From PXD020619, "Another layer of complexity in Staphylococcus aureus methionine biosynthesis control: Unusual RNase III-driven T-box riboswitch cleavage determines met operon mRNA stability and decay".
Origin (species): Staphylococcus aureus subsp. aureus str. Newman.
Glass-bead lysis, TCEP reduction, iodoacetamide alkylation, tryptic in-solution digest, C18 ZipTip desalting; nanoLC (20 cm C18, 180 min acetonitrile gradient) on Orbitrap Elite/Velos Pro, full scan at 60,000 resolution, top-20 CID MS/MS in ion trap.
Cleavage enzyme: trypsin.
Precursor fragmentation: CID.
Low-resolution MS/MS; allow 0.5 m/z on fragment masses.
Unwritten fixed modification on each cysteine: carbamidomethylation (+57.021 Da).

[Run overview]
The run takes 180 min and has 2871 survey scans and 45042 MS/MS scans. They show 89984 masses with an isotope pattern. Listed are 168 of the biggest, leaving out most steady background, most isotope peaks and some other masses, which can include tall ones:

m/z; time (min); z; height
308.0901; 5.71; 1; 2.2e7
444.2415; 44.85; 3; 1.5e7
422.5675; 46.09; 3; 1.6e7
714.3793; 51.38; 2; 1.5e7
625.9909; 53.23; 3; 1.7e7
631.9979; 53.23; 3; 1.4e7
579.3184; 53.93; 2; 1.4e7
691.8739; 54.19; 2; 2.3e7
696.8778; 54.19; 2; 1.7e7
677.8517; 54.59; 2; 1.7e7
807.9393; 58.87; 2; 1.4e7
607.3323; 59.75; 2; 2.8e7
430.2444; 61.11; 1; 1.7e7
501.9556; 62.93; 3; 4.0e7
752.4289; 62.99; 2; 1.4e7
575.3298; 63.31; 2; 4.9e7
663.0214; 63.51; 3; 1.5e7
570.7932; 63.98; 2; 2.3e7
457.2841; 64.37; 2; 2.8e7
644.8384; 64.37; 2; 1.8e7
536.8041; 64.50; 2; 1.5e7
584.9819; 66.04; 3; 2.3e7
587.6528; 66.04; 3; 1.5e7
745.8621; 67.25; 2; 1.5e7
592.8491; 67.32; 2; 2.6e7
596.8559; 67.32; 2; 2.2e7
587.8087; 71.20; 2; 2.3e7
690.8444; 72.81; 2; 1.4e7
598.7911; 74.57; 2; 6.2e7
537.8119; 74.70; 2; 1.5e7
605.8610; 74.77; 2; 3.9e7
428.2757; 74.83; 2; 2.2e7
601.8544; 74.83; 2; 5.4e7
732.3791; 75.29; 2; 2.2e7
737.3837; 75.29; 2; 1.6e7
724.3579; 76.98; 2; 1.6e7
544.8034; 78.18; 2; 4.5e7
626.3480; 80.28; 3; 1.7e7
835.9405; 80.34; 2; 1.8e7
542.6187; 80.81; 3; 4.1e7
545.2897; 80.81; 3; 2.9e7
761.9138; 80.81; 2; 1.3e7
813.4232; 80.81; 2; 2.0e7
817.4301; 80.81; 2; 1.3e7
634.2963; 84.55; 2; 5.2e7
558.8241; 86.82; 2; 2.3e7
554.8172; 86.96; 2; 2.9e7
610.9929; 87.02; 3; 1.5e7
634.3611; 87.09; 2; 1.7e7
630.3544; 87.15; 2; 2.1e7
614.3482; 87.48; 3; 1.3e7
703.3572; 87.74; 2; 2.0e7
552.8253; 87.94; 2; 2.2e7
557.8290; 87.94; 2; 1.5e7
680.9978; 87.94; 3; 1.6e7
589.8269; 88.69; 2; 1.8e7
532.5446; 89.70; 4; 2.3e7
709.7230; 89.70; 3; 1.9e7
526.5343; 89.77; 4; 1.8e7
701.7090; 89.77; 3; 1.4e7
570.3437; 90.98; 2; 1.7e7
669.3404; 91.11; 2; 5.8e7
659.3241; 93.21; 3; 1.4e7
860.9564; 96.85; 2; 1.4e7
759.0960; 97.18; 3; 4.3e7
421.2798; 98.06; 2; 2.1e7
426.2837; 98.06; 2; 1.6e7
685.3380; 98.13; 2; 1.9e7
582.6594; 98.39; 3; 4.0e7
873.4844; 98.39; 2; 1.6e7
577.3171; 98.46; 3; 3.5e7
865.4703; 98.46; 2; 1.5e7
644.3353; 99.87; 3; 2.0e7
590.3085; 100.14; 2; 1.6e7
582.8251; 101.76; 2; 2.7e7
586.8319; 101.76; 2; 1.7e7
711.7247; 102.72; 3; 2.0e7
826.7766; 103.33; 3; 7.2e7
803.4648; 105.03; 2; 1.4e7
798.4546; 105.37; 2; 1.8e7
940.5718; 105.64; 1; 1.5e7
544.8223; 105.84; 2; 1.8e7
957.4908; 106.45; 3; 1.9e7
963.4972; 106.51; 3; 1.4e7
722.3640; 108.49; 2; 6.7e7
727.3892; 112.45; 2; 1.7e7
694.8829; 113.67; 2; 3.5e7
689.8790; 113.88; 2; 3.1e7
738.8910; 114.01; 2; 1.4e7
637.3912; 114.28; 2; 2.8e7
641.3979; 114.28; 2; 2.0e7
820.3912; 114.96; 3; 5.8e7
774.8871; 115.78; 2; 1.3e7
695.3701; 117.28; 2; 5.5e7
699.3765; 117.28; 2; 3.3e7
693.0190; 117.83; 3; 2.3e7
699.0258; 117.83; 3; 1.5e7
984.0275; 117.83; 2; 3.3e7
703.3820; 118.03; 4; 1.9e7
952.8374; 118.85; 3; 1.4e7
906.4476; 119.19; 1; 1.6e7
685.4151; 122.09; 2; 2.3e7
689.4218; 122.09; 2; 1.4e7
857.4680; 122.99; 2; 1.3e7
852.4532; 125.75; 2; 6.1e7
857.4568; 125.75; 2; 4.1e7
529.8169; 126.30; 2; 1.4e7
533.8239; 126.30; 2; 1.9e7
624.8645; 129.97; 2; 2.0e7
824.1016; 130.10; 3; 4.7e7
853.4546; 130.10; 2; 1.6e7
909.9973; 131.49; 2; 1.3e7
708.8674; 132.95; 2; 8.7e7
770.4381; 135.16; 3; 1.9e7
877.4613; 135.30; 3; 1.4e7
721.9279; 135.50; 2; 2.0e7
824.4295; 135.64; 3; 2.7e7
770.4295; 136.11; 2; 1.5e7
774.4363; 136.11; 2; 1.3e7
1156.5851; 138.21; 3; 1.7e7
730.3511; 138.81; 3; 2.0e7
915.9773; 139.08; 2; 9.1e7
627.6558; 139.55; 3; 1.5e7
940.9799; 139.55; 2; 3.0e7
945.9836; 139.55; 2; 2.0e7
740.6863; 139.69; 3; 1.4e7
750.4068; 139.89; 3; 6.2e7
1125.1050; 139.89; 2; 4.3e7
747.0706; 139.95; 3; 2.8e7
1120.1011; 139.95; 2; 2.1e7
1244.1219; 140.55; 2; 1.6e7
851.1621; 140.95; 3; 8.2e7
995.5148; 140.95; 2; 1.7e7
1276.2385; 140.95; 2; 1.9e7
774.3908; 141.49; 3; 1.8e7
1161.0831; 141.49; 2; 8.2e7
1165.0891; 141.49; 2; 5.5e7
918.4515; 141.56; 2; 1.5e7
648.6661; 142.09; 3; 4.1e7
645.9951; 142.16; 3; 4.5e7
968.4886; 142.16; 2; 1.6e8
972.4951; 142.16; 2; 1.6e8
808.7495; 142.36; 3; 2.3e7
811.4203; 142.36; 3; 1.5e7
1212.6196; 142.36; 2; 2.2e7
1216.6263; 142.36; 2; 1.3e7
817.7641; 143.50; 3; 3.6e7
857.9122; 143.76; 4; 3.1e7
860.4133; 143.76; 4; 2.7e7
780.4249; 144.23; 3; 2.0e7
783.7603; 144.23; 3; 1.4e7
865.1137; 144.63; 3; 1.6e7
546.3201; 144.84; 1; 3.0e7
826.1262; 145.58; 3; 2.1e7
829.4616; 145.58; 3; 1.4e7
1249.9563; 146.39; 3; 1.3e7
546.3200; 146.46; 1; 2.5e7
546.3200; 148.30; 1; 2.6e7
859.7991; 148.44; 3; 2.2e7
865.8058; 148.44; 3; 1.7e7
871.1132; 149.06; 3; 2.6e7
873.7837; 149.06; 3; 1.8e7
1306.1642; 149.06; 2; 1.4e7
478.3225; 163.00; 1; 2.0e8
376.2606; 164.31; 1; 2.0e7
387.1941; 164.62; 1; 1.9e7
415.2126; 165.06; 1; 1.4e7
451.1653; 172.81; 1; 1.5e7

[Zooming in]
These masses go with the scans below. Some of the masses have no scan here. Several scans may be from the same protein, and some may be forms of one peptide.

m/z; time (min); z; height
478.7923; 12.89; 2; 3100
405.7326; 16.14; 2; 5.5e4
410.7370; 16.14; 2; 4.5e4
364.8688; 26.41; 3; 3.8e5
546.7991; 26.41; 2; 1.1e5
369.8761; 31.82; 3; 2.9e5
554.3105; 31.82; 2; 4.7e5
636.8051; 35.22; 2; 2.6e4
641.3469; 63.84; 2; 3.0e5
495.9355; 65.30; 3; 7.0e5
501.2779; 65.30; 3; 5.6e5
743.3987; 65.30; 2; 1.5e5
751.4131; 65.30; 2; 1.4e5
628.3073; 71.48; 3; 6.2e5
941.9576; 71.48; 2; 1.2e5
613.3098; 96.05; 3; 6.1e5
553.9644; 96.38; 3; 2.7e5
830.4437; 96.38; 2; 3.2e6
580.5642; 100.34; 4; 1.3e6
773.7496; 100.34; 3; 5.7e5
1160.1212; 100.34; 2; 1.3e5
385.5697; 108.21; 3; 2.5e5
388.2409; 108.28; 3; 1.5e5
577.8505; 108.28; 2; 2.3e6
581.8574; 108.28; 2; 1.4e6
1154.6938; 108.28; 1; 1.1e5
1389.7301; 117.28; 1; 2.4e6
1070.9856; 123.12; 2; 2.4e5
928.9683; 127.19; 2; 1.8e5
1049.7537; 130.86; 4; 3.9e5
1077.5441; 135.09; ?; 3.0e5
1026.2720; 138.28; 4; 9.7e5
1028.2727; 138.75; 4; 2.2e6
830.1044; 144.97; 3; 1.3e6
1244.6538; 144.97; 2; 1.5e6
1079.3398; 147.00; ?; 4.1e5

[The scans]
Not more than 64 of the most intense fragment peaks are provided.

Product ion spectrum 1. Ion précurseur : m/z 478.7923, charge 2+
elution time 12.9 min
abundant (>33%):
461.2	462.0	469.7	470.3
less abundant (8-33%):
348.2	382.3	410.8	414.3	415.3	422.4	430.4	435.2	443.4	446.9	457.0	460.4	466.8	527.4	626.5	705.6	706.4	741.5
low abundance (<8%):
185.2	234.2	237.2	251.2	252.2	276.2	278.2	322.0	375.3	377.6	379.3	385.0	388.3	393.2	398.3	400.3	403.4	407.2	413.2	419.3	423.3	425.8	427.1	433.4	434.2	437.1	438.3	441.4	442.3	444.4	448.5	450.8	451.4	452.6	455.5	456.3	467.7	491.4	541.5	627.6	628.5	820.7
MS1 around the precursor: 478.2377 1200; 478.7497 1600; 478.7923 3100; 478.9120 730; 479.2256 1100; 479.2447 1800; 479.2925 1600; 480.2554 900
Fragment matches: 185.2 -> y1, 382.3 -> y7(2+), 410.8 -> y8(2+), 430.4 -> b4, 469.7 -> precursor-H2O(2+), 470.3 -> y4, 527.4 -> y5, 626.5 -> y6, 627.6 -> y6 M+1, 820.7 -> y8
Peptide: K[Label:13C(6)15N(2)]GHVGVVSR[Label:13C(6)15N(4)]
Estimated confidence: 95%

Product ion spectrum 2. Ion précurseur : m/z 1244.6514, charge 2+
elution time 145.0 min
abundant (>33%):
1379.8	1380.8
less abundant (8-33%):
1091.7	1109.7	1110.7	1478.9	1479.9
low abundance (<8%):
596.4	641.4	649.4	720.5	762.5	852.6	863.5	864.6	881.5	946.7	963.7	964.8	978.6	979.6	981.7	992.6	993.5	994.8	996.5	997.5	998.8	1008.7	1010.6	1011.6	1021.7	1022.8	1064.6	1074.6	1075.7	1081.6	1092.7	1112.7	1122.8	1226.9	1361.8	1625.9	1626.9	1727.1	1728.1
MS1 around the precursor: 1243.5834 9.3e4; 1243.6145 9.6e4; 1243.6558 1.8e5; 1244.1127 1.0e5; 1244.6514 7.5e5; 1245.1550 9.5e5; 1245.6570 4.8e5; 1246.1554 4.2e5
Fragment matches: 641.4 -> y5, 992.6 -> b8-H2O, 1010.6 -> b8, 1011.6 -> b8 M+1, 1021.7 -> y9, 1022.8 -> y9 M+1, 1091.7 -> b9-H2O, 1109.7 -> b9, 1110.7 -> b9 M+1, 1379.8 -> y12, 1380.8 -> y12 M+1, 1478.9 -> y13, 1479.9 -> y13 M+1, 1625.9 -> y14, 1626.9 -> y14 M+1, 1727.1 -> y15, 1728.1 -> y15 M+1
Peptide: LYIDEQTFVPCTPLGIMEILK[Label:13C(6)15N(2)]
Estimated confidence: 90%

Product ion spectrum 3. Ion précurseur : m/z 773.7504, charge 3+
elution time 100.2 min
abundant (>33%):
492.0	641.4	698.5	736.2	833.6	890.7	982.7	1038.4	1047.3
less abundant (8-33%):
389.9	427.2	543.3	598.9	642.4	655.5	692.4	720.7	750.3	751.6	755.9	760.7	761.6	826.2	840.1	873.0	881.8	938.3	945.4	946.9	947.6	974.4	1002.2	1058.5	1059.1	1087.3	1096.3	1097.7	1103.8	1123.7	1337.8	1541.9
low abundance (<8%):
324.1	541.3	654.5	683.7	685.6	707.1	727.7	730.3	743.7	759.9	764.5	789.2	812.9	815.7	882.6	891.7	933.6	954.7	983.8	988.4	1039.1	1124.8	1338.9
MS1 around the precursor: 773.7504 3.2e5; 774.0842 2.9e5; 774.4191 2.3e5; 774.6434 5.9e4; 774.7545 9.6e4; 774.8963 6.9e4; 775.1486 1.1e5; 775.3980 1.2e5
Fragment matches: 389.9 -> y7(2+), 427.2 -> b4, 492.0 -> y9(2+), 598.9 -> y11(2+), 641.4 -> y6, 642.4 -> y6 M+1, 654.5 -> b6, 655.5 -> y18(3+), 720.7 -> y13(2+), 736.2 -> y20(3+), 751.6 -> b7, 761.6 -> y7-NH3, 833.6 -> y15(2+), 840.1 -> b15(2+), 890.7 -> y16(2+), 938.3 -> y17-H2O(2+), 945.4 -> b17(2+), 946.9 -> y17(2+), 982.7 -> y18(2+) or y9, 1002.2 -> b18(2+), 1047.3 -> y19(2+), 1058.5 -> b19(2+), 1087.3 -> b20(2+), 1097.7 -> y10, 1103.8 -> y20(2+), 1123.7 -> b10, 1124.8 -> b10 M+1, 1337.8 -> b12, 1338.9 -> b12 M+1, 1541.9 -> b14
Peptide: ILEAINPEKDVDGFHPINIGK
Estimated confidence: 99%

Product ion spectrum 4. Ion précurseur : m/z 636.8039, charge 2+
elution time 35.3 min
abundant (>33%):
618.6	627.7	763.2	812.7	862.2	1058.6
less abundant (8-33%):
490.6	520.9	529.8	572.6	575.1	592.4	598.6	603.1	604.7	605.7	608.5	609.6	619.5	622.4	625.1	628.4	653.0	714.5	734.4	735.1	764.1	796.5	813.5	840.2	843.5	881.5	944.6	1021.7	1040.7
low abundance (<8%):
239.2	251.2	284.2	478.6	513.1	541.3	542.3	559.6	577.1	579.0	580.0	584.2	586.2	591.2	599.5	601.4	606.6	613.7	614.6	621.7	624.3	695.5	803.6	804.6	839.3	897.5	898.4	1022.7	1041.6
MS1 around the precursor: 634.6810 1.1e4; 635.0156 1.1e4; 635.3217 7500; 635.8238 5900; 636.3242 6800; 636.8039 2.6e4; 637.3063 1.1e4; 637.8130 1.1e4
Fragment matches: 529.8 -> y9(2+), 541.3 -> b5-H2O, 542.3 -> b5-NH3, 559.6 -> b5, 627.7 -> precursor-H2O(2+), 714.5 -> y6, 843.5 -> y7, 944.6 -> y8, 1040.7 -> y9-H2O, 1058.6 -> y9
Peptide: TLNTEDTDEVK[Label:13C(6)15N(2)]
Estimated confidence: 99%

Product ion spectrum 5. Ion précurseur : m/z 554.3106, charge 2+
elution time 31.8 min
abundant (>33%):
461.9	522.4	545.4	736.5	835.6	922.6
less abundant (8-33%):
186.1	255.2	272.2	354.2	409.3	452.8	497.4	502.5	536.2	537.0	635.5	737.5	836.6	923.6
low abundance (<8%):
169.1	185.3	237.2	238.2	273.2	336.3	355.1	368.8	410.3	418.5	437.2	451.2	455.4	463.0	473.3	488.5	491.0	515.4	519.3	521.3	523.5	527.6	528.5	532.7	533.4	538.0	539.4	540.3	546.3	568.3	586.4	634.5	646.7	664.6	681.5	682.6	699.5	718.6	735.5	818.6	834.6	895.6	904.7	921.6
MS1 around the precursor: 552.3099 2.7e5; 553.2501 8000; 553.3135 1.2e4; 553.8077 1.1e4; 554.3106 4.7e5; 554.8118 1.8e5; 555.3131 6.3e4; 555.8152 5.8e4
Fragment matches: 169.1 -> b2-NH3, 185.3 -> y1, 186.1 -> b2, 255.2 -> b3-H2O or y2-NH3, 272.2 -> y2, 273.2 -> b3, 354.2 -> b4-H2O, 368.8 -> y6(2+), 409.3 -> y3, 410.3 -> y3 M+1, 455.4 -> b5-H2O, 461.9 -> y8(2+), 473.3 -> b5, 497.4 -> y9(2+), 522.4 -> y4, 523.5 -> y4 M+1, 545.4 -> precursor-H2O(2+), 568.3 -> b6-H2O, 586.4 -> b6, 635.5 -> y5, 681.5 -> b7-H2O, 699.5 -> b7, 718.6 -> y6-H2O, 736.5 -> y6, 737.5 -> y6 M+1, 835.6 -> y7, 895.6 -> a9, 904.7 -> y8-H2O, 922.6 -> y8, 923.6 -> b9
Peptide: NASVTILHSR[Label:13C(6)15N(4)]
Estimated confidence: 99%

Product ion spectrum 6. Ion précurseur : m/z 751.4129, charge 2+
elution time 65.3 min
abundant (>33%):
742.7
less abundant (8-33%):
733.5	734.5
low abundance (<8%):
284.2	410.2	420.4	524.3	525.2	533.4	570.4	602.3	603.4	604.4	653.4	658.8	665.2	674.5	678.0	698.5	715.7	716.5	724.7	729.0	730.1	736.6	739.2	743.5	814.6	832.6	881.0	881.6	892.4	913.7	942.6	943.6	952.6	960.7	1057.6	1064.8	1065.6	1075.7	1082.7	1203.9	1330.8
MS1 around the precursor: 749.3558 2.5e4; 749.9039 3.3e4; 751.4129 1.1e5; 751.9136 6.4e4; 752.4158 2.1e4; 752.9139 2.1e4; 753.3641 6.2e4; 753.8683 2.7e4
Fragment matches: 284.2 -> y2, 420.4 -> y3, 525.2 -> b5-NH3, 533.4 -> y4, 604.4 -> y5, 653.4 -> b6-NH3, 715.7 -> y6-H2O, 733.5 -> y6, 734.5 -> y6 M+1, 742.7 -> precursor-H2O(2+), 952.6 -> b9-NH3, 960.7 -> y8, 1075.7 -> y9, 1082.7 -> b10, 1330.8 -> b12-NH3
Peptide: QGLQDQVEALK[Label:13C(6)15N(2)]EK[Label:13C(6)15N(2)]
Estimated confidence: 99%

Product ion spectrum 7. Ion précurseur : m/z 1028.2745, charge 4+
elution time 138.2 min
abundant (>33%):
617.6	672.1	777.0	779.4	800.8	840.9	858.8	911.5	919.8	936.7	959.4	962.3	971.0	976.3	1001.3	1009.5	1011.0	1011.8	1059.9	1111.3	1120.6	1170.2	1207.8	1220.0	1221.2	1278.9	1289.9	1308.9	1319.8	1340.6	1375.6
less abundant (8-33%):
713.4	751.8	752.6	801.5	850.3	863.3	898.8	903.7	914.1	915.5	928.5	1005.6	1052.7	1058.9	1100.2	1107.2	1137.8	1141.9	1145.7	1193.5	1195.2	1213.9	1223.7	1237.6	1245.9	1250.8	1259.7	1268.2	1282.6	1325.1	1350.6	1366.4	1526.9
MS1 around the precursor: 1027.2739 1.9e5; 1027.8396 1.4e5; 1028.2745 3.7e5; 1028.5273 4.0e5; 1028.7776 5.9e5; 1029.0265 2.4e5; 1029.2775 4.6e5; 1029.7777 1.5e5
Fragment matches: -
Peptide: unassigned

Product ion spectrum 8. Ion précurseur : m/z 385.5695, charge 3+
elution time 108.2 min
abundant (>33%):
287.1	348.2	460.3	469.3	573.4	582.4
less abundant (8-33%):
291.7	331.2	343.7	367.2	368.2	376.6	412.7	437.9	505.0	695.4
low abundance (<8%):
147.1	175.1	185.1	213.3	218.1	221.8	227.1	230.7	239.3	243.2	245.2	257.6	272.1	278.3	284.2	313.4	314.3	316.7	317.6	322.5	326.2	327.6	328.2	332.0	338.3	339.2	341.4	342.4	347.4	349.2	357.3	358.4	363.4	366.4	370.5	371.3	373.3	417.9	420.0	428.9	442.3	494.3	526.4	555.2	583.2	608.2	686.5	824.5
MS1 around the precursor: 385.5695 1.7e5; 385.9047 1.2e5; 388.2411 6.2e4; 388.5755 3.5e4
Fragment matches: 147.1 -> y1, 218.1 -> y2, 287.1 -> y5(2+), 291.7 -> b5(2+), 331.2 -> y3, 343.7 -> y6(2+), 348.2 -> b6(2+), 412.7 -> b7(2+), 442.3 -> y4-H2O, 460.3 -> y4, 469.3 -> b4 or b8(2+), 505.0 -> b9(2+), 573.4 -> y5, 582.4 -> b5, 583.2 -> b5 M+1, 686.5 -> y6, 695.4 -> b6, 824.5 -> b7
Peptide: HLFALLELAK
Estimated confidence: 99%

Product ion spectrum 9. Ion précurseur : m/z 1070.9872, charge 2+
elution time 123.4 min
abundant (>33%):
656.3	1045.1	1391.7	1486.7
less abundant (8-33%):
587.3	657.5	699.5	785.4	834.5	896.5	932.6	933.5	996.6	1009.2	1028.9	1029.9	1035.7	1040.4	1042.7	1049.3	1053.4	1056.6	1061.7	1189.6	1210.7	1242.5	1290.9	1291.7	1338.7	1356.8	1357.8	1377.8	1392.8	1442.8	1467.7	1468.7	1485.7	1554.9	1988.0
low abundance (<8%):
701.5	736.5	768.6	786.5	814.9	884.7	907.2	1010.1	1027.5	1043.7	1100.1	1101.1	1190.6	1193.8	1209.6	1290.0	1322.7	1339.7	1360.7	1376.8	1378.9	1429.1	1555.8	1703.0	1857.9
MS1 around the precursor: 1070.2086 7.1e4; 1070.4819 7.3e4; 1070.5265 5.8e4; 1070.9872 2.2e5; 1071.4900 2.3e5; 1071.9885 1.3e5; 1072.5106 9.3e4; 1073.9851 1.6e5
Fragment matches: 587.3 -> b4, 656.3 -> y5, 657.5 -> y5 M+1, 768.6 -> y6-NH3, 785.4 -> y6, 786.5 -> y6 M+1, 907.2 -> y14-H2O(2+), 932.6 -> y7, 933.5 -> y7 M+1, 1061.7 -> y8, 1189.6 -> y9, 1190.6 -> y9 M+1, 1209.6 -> b9, 1290.9 -> y10, 1338.7 -> b10-H2O, 1356.8 -> b10, 1357.8 -> b10 M+1, 1391.7 -> y11, 1392.8 -> y11 M+1, 1467.7 -> b11-H2O, 1485.7 -> b11, 1554.9 -> y12, 1555.8 -> y12 M+1, 1857.9 -> b14
Peptide: YFEFYTTQEFEPQFEK[Label:13C(6)15N(2)]
Estimated confidence: 99%

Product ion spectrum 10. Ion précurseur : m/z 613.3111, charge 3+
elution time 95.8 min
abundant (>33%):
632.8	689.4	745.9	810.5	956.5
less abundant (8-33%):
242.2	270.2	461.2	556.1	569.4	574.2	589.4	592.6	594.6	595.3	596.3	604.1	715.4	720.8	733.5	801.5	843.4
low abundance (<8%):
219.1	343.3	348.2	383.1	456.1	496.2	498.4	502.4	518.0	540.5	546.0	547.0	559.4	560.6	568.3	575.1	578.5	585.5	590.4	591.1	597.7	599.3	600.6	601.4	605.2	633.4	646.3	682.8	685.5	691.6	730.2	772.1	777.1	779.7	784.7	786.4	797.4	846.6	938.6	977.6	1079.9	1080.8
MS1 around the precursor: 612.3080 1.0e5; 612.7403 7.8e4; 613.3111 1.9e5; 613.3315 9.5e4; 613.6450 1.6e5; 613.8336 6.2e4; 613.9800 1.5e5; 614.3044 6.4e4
Fragment matches: 219.1 -> b2, 348.2 -> b3, 461.2 -> b4, 546.0 -> y9(2+), 574.2 -> b5 or y5-NH3, 589.4 -> y10(2+), 632.8 -> y11(2+), 689.4 -> y12(2+), 745.9 -> y13(2+), 801.5 -> y14-H2O(2+), 810.5 -> y14(2+), 843.4 -> y7-NH3, 846.6 -> b15(2+)
Peptide: AFELISSDDRLTDEVK
Estimated confidence: 99%

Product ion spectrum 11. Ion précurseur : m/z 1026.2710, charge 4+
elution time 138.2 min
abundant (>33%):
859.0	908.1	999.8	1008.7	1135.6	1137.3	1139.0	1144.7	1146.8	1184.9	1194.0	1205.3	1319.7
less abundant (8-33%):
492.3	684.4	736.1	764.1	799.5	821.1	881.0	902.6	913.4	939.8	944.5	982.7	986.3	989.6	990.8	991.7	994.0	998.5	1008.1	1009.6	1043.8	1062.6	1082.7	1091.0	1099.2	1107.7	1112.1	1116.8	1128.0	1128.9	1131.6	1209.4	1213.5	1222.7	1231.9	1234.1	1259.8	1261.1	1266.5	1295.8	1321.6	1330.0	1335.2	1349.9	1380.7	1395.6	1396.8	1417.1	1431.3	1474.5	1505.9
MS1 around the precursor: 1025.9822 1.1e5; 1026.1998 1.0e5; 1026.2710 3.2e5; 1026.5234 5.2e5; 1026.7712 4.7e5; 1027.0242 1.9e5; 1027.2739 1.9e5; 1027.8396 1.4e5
Fragment matches: 859.0 -> b16(2+), 908.1 -> y18(2+), 989.6 -> y9-NH3, 994.0 -> y20(2+), 1008.1 -> b19(2+), 1135.6 -> b22-H2O(2+), 1137.3 -> y23(2+), 1144.7 -> b22(2+), 1194.0 -> b23(2+) or y24(2+)
Peptide: SGTLTYEAVHQLTEEGIGQTTAVGIGGDPVNGTNFIDVLK
Estimated confidence: 60%
Competing matches: another sequence or form (prob. 40%)

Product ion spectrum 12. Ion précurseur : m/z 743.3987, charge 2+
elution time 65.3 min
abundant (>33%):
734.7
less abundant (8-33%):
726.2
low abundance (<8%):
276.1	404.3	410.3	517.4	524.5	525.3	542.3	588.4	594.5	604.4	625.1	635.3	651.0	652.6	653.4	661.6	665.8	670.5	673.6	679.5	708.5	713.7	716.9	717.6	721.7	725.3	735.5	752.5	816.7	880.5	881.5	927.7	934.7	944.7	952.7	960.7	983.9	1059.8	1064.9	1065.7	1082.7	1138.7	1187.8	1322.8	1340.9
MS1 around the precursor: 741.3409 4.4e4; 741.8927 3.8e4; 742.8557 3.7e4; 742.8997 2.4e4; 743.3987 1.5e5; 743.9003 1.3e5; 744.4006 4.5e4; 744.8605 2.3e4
Compared with scan 6, this peptide measures about 16.03 Da lighter. Shifted by that mass: scan 6's y3 to 404.3, y4 to 517.4, y5 to 588.4, y6 to 717.6, y8 to 944.7.
Fragment matches: 404.3 -> y3, 517.4 -> y4, 525.3 -> b5-NH3, 588.4 -> y5, 651.0 -> y11(2+), 679.5 -> y12(2+), 717.6 -> y6, 734.7 -> precursor-H2O(2+), 752.5 -> b7-NH3, 816.7 -> y7, 881.5 -> b8-NH3, 944.7 -> y8, 952.7 -> b9-NH3, 1059.8 -> y9, 1322.8 -> b12-NH3
Peptide: QGLQDQVEALKEK
Estimated confidence: 99%

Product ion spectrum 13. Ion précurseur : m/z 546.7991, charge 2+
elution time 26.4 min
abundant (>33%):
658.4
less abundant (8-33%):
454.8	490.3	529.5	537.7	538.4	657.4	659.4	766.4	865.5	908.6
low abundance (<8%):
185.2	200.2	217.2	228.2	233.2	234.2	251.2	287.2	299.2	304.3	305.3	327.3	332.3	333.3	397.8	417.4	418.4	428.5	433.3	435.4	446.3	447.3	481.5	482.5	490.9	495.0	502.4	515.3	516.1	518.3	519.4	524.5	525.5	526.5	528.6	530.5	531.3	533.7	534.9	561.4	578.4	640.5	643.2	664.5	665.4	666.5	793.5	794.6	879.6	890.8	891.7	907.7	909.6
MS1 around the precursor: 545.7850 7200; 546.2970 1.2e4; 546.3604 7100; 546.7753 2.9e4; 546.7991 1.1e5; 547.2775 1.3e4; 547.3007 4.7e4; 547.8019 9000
Fragment matches: 299.2 -> b3, 417.4 -> b4-H2O, 418.4 -> b4-NH3, 435.4 -> b4, 454.8 -> y7(2+) or b8(2+), 490.3 -> y8(2+), 537.7 -> precursor-H2O(2+), 658.4 -> y5, 659.4 -> y5 M+1, 793.5 -> b7, 794.6 -> y6, 908.6 -> y7 or b8
Peptide: LANK[Label:13C(6)15N(2)]PNFDR[Label:13C(6)15N(4)]
Estimated confidence: 99%

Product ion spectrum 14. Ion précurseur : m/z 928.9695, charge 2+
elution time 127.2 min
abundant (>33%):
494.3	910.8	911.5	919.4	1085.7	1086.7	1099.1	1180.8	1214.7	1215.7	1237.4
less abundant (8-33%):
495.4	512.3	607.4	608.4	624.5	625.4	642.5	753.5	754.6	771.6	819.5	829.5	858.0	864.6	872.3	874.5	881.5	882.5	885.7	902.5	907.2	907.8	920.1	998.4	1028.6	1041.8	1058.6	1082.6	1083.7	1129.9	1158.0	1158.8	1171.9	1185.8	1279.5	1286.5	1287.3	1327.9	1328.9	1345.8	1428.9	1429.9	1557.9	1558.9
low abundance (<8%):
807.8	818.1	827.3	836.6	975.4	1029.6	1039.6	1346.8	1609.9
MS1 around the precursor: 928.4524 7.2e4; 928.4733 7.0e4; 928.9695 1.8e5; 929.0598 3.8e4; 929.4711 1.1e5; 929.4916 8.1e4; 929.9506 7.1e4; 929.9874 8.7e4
Fragment matches: 494.3 -> y4, 495.4 -> y4 M+1, 512.3 -> b5-NH3, 607.4 -> y5-H2O, 624.5 -> b6-H2O, 625.4 -> y5 or b6-NH3, 642.5 -> b6, 753.5 -> y6, 754.6 -> y6 M+1, 771.6 -> b7, 864.6 -> y7-NH3 or y15(2+), 881.5 -> y7, 882.5 -> y7 M+1, 919.4 -> precursor-H2O(2+), 975.4 -> b9, 1028.6 -> y8, 1029.6 -> y8 M+1, 1085.7 -> y9, 1086.7 -> y9 M+1, 1214.7 -> y10, 1215.7 -> y10 M+1, 1327.9 -> y11, 1428.9 -> y12, 1429.9 -> y12 M+1, 1557.9 -> y13, 1558.9 -> y13 M+1
Peptide: QGIETIEGFQQMFVTK isolated at M+1
Estimated confidence: 99%

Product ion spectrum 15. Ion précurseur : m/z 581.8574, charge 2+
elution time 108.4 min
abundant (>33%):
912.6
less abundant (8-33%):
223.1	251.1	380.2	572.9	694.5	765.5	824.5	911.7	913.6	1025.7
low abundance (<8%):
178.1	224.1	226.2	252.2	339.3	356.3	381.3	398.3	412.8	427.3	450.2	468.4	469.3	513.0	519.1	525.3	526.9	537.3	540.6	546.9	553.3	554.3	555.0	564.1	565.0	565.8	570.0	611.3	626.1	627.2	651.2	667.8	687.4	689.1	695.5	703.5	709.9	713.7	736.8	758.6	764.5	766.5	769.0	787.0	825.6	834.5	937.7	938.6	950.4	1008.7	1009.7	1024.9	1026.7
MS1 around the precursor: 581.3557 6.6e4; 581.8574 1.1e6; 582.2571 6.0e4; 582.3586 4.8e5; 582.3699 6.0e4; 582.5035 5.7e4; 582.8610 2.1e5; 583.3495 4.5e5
Compared with scan 8, this peptide measures about 8.01 Da heavier. Shared peaks include scan 8's b7. Moved by the same mass: that scan's y3 to 339.3, y4 to 468.4, y6 to 694.5.
Fragment matches: 223.1 -> a2, 251.1 -> b2, 339.3 -> y3, 380.2 -> b3-H2O, 381.3 -> b3-H2O M+1, 398.3 -> b3, 468.4 -> y4, 469.3 -> b4, 554.3 -> a5, 572.9 -> precursor-H2O(2+), 694.5 -> y6, 765.5 -> y7, 766.5 -> y7 M+1, 824.5 -> b7, 825.6 -> b7 M+1, 912.6 -> y8, 913.6 -> y8 M+1, 937.7 -> b8, 938.6 -> b8 M+1, 1025.7 -> y9, 1026.7 -> y9 M+1
Peptide: HLFALLELAK[Label:13C(6)15N(2)]
Estimated confidence: 99%

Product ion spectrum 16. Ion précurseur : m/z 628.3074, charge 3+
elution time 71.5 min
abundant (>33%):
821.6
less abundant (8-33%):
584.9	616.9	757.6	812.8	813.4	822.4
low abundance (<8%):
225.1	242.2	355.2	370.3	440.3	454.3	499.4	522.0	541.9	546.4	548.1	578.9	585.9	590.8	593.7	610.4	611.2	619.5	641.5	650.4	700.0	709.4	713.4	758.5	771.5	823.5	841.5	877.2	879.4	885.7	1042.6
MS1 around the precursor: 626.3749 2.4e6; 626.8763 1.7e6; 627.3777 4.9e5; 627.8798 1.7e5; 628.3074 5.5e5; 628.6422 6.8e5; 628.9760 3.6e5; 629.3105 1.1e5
Fragment matches: 242.2 -> b2, 546.4 -> y4, 548.1 -> y13(3+), 584.9 -> y14-H2O(3+), 590.8 -> y14(3+), 641.5 -> y10-H2O(2+), 650.4 -> y10(2+), 700.0 -> y11(2+), 709.4 -> y5, 757.6 -> y12(2+), 812.8 -> y13-H2O(2+) or y13-NH3(2+), 821.6 -> y13(2+), 841.5 -> b7, 879.4 -> y7, 885.7 -> y14(2+), 1042.6 -> y8
Peptide: LQQDVEQYGLYHAYR
Estimated confidence: 99%

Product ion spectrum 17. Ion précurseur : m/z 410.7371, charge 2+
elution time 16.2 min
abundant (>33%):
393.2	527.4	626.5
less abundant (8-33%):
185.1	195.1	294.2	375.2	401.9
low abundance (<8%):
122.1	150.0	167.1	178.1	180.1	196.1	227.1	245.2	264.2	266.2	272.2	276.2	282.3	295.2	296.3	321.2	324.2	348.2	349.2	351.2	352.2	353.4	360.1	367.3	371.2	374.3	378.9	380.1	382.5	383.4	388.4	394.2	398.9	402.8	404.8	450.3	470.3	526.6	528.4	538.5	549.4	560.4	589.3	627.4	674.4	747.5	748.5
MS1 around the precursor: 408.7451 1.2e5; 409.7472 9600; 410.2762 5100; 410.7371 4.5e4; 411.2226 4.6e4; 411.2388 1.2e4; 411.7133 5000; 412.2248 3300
Relative to scan 1, this peptide measures about 136.11 Da lighter. Recurring here: that scan's y1, y4, y5, y6 and y7(2+). Shifted by that mass: scan 1's b4 to 294.2 (b3 here).
Fragment matches: 178.1 -> b2-NH3, 185.1 -> y1, 195.1 -> b2, 276.2 -> b3-H2O, 294.2 -> b3, 351.2 -> b4, 371.2 -> y3, 382.5 -> y7(2+), 401.9 -> precursor-H2O(2+), 450.3 -> b5, 470.3 -> y4, 527.4 -> y5, 528.4 -> y5 M+1, 626.5 -> y6, 627.4 -> y6 M+1
Peptide: GHVGVVSR[Label:13C(6)15N(4)]
Estimated confidence: 99%

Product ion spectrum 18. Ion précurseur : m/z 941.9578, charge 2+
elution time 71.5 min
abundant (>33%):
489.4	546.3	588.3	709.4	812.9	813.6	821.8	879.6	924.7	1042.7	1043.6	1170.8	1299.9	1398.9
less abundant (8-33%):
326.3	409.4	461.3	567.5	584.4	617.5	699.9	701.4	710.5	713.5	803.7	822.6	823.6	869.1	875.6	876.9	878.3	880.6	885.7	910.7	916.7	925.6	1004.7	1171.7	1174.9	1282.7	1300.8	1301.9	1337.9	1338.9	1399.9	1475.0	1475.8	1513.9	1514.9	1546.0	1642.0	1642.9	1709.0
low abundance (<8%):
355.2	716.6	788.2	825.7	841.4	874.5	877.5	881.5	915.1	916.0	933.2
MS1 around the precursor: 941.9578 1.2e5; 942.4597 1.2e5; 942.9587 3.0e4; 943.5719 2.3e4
The same neutral mass as scan 16, in a different charge state and at about the same time. Recurring here: scan 16's b7, y4, y5, y7, y8, y13(2+) and y14(2+).
Fragment matches: 409.4 -> y3, 546.3 -> y4, 567.5 -> b5-NH3, 584.4 -> b5, 709.4 -> y5, 710.5 -> y5 M+1, 713.5 -> b6, 821.8 -> y13(2+), 822.6 -> y6, 841.4 -> b7, 879.6 -> y7, 880.6 -> y7 M+1, 885.7 -> y14(2+), 933.2 -> precursor-H2O(2+), 1004.7 -> b8, 1042.7 -> y8, 1043.6 -> y8 M+1, 1170.8 -> y9, 1171.7 -> y9 M+1, 1282.7 -> y10-NH3, 1299.9 -> y10, 1300.8 -> y10 M+1, 1337.9 -> b11, 1398.9 -> y11, 1399.9 -> y11 M+1, 1475.0 -> b12, 1475.8 -> b12 M+1, 1513.9 -> y12, 1514.9 -> y12 M+1, 1546.0 -> b13, 1642.0 -> y13, 1642.9 -> y13 M+1, 1709.0 -> b14
Peptide: LQQDVEQYGLYHAYR
Estimated confidence: 99%

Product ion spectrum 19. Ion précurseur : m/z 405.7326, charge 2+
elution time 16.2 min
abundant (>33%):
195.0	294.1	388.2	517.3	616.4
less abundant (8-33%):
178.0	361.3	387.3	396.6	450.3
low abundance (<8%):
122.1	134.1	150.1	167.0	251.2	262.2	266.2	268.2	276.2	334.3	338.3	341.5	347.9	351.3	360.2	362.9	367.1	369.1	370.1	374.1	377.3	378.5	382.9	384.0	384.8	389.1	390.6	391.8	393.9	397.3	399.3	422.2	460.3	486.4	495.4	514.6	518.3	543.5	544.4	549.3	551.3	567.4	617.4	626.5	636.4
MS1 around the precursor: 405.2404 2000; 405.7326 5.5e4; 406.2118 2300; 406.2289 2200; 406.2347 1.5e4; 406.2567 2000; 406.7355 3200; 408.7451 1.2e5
Compared with scan 17, the neutral mass is about 10.01 Da lighter. The peaks in common include scan 17's b2, b3, b4 and b5. Moved by the same mass, divided by the ion's charge: that scan's y3 to 361.3, y4 to 460.3, y5 to 517.3, y6 to 616.4, y7(2+) to 377.3.
Fragment matches: 167.0 -> a2, 178.0 -> b2-NH3, 195.0 -> b2, 262.2 -> y2, 266.2 -> a3, 276.2 -> b3-H2O, 294.1 -> b3, 351.3 -> b4, 361.3 -> y3, 377.3 -> y7(2+), 396.6 -> precursor-H2O(2+), 450.3 -> b5, 460.3 -> y4, 517.3 -> y5, 518.3 -> y5 M+1, 549.3 -> b6, 616.4 -> y6, 617.4 -> y6 M+1
Peptide: GHVGVVSR
Estimated confidence: 99%

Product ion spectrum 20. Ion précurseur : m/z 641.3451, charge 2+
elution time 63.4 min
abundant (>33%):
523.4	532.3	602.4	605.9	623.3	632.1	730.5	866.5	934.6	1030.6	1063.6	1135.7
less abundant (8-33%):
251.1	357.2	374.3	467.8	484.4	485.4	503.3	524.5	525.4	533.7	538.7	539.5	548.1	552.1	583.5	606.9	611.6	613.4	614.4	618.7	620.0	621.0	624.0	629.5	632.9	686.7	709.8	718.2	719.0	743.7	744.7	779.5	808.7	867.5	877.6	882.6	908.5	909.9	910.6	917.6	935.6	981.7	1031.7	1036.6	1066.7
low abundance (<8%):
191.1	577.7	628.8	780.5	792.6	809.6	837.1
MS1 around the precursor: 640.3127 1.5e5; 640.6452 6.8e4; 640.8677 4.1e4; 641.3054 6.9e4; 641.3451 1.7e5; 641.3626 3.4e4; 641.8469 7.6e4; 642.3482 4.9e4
Fragment matches: 191.1 -> a2, 357.2 -> y3-NH3, 374.3 -> y3, 485.4 -> y4-H2O, 503.3 -> y4, 532.3 -> y9(2+), 602.4 -> y5, 605.9 -> y10(2+), 632.1 -> precursor-H2O(2+), 730.5 -> y6, 779.5 -> b7, 780.5 -> b7 M+1, 877.6 -> y7, 908.5 -> b8, 917.6 -> y8-NH3, 934.6 -> y8, 935.6 -> y8 M+1, 1036.6 -> b9, 1063.6 -> y9, 1135.7 -> b10
Peptide: AFEGFKVEQVK
Estimated confidence: 99%

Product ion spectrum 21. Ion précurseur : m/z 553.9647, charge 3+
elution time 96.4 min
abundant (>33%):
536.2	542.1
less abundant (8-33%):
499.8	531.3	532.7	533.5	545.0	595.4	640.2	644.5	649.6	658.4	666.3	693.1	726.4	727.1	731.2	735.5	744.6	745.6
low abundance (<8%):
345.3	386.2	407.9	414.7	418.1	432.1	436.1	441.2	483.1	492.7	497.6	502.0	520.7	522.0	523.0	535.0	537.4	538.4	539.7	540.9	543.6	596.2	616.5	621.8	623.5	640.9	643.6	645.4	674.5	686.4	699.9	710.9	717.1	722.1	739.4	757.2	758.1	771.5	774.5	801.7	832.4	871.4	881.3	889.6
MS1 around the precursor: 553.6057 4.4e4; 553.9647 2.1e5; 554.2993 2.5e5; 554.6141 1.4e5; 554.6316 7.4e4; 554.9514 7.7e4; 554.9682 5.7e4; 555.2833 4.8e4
Fragment matches: 345.3 -> b4, 531.3 -> y5, 644.5 -> y6, 645.4 -> y6 M+1, 649.6 -> y13-H2O(2+), 658.4 -> b7 or y13(2+), 735.5 -> y15-H2O(2+), 744.6 -> y15(2+), 771.5 -> b8, 889.6 -> y9
Peptide: TAATPSEIGSTLIEAAK
Estimated confidence: 99%

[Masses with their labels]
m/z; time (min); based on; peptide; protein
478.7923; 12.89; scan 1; K[Label:13C(6)15N(2)]GHVGVVSR[Label:13C(6)15N(4)]; sucD
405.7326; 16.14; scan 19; GHVGVVSR; sucD
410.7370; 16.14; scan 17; GHVGVVSR[Label:13C(6)15N(4)]; sucD
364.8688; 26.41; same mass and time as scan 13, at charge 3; LANK[Label:13C(6)15N(2)]PNFDR[Label:13C(6)15N(4)]; gpmI
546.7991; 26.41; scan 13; LANK[Label:13C(6)15N(2)]PNFDR[Label:13C(6)15N(4)]; gpmI
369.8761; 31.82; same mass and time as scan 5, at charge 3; NASVTILHSR[Label:13C(6)15N(4)]; folD
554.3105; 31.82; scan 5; NASVTILHSR[Label:13C(6)15N(4)]; folD
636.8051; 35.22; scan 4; TLNTEDTDEVK[Label:13C(6)15N(2)]; isdI
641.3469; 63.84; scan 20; AFEGFKVEQVK; gpmI
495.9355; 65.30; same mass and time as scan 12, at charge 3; QGLQDQVEALKEK; folD
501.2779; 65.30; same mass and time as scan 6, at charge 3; QGLQDQVEALK[Label:13C(6)15N(2)]EK[Label:13C(6)15N(2)]; folD
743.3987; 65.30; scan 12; QGLQDQVEALKEK; folD
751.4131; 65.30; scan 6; QGLQDQVEALK[Label:13C(6)15N(2)]EK[Label:13C(6)15N(2)]; folD
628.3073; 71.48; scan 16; LQQDVEQYGLYHAYR; nrdE
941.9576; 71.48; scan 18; LQQDVEQYGLYHAYR; nrdE
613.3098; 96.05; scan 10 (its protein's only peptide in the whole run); AFELISSDDRLTDEVK; ispA (rests on one peptide)
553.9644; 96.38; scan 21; TAATPSEIGSTLIEAAK; sucD
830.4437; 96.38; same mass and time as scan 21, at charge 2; TAATPSEIGSTLIEAAK; sucD
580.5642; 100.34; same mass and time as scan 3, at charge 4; ILEAINPEKDVDGFHPINIGK; folD
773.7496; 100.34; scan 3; ILEAINPEKDVDGFHPINIGK; folD
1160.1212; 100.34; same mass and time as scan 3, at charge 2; ILEAINPEKDVDGFHPINIGK; folD
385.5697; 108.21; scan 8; HLFALLELAK; gpmI
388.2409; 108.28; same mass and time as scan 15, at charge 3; HLFALLELAK[Label:13C(6)15N(2)]; gpmI
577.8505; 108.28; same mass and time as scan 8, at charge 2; HLFALLELAK; gpmI
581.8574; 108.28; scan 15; HLFALLELAK[Label:13C(6)15N(2)]; gpmI
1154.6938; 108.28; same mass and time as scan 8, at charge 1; HLFALLELAK; gpmI
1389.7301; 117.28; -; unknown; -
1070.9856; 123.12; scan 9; YFEFYTTQEFEPQFEK[Label:13C(6)15N(2)]; nrdE
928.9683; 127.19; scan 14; QGIETIEGFQQMFVTK isolated at M+1; isdI
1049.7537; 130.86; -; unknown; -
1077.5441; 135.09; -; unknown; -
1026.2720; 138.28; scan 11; SGTLTYEAVHQLTEEGIGQTTAVGIGGDPVNGTNFIDVLK (uncertain); sucD, if the peptide is right
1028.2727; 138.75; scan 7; unknown; -
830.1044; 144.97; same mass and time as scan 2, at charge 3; LYIDEQTFVPCTPLGIMEILK[Label:13C(6)15N(2)]; folD
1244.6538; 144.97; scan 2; LYIDEQTFVPCTPLGIMEILK[Label:13C(6)15N(2)]; folD
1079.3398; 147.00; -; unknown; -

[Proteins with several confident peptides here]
- Scans 1, 17, 19 and 21: 3 peptides of Succinate--CoA ligase [ADP-forming] subunit alpha (sucD, P66866). These scans cover residues 145-153 and 273-289 of its 302 residues. Scan 11 may belong here too.
- Scans 2, 3, 5, 6 and 12: 4 peptides of Bifunctional protein FolD (folD, A6QFS2). These scans cover residues 17-29, 109-150 and 182-191 of its 286 residues.
- Scans 4 and 14: 2 peptides of Heme oxygenase (staphylobilin-producing) 2 (isdI, A6QDF1). These scans cover residues 26-52 of its 108 residues.
- Scans 8, 13, 15 and 20: 3 peptides of 2,3-bisphosphoglycerate-independent phosphoglycerate mutase (gpmI, P64269). These scans cover residues 27-35, 128-137 and 272-282 of its 505 residues.
- Scans 9, 16 and 18: 2 peptides of Ribonucleoside-diphosphate reductase (nrdE, A0A0H3KF30). These scans cover residues 545-560 and 579-593 of its 718 residues.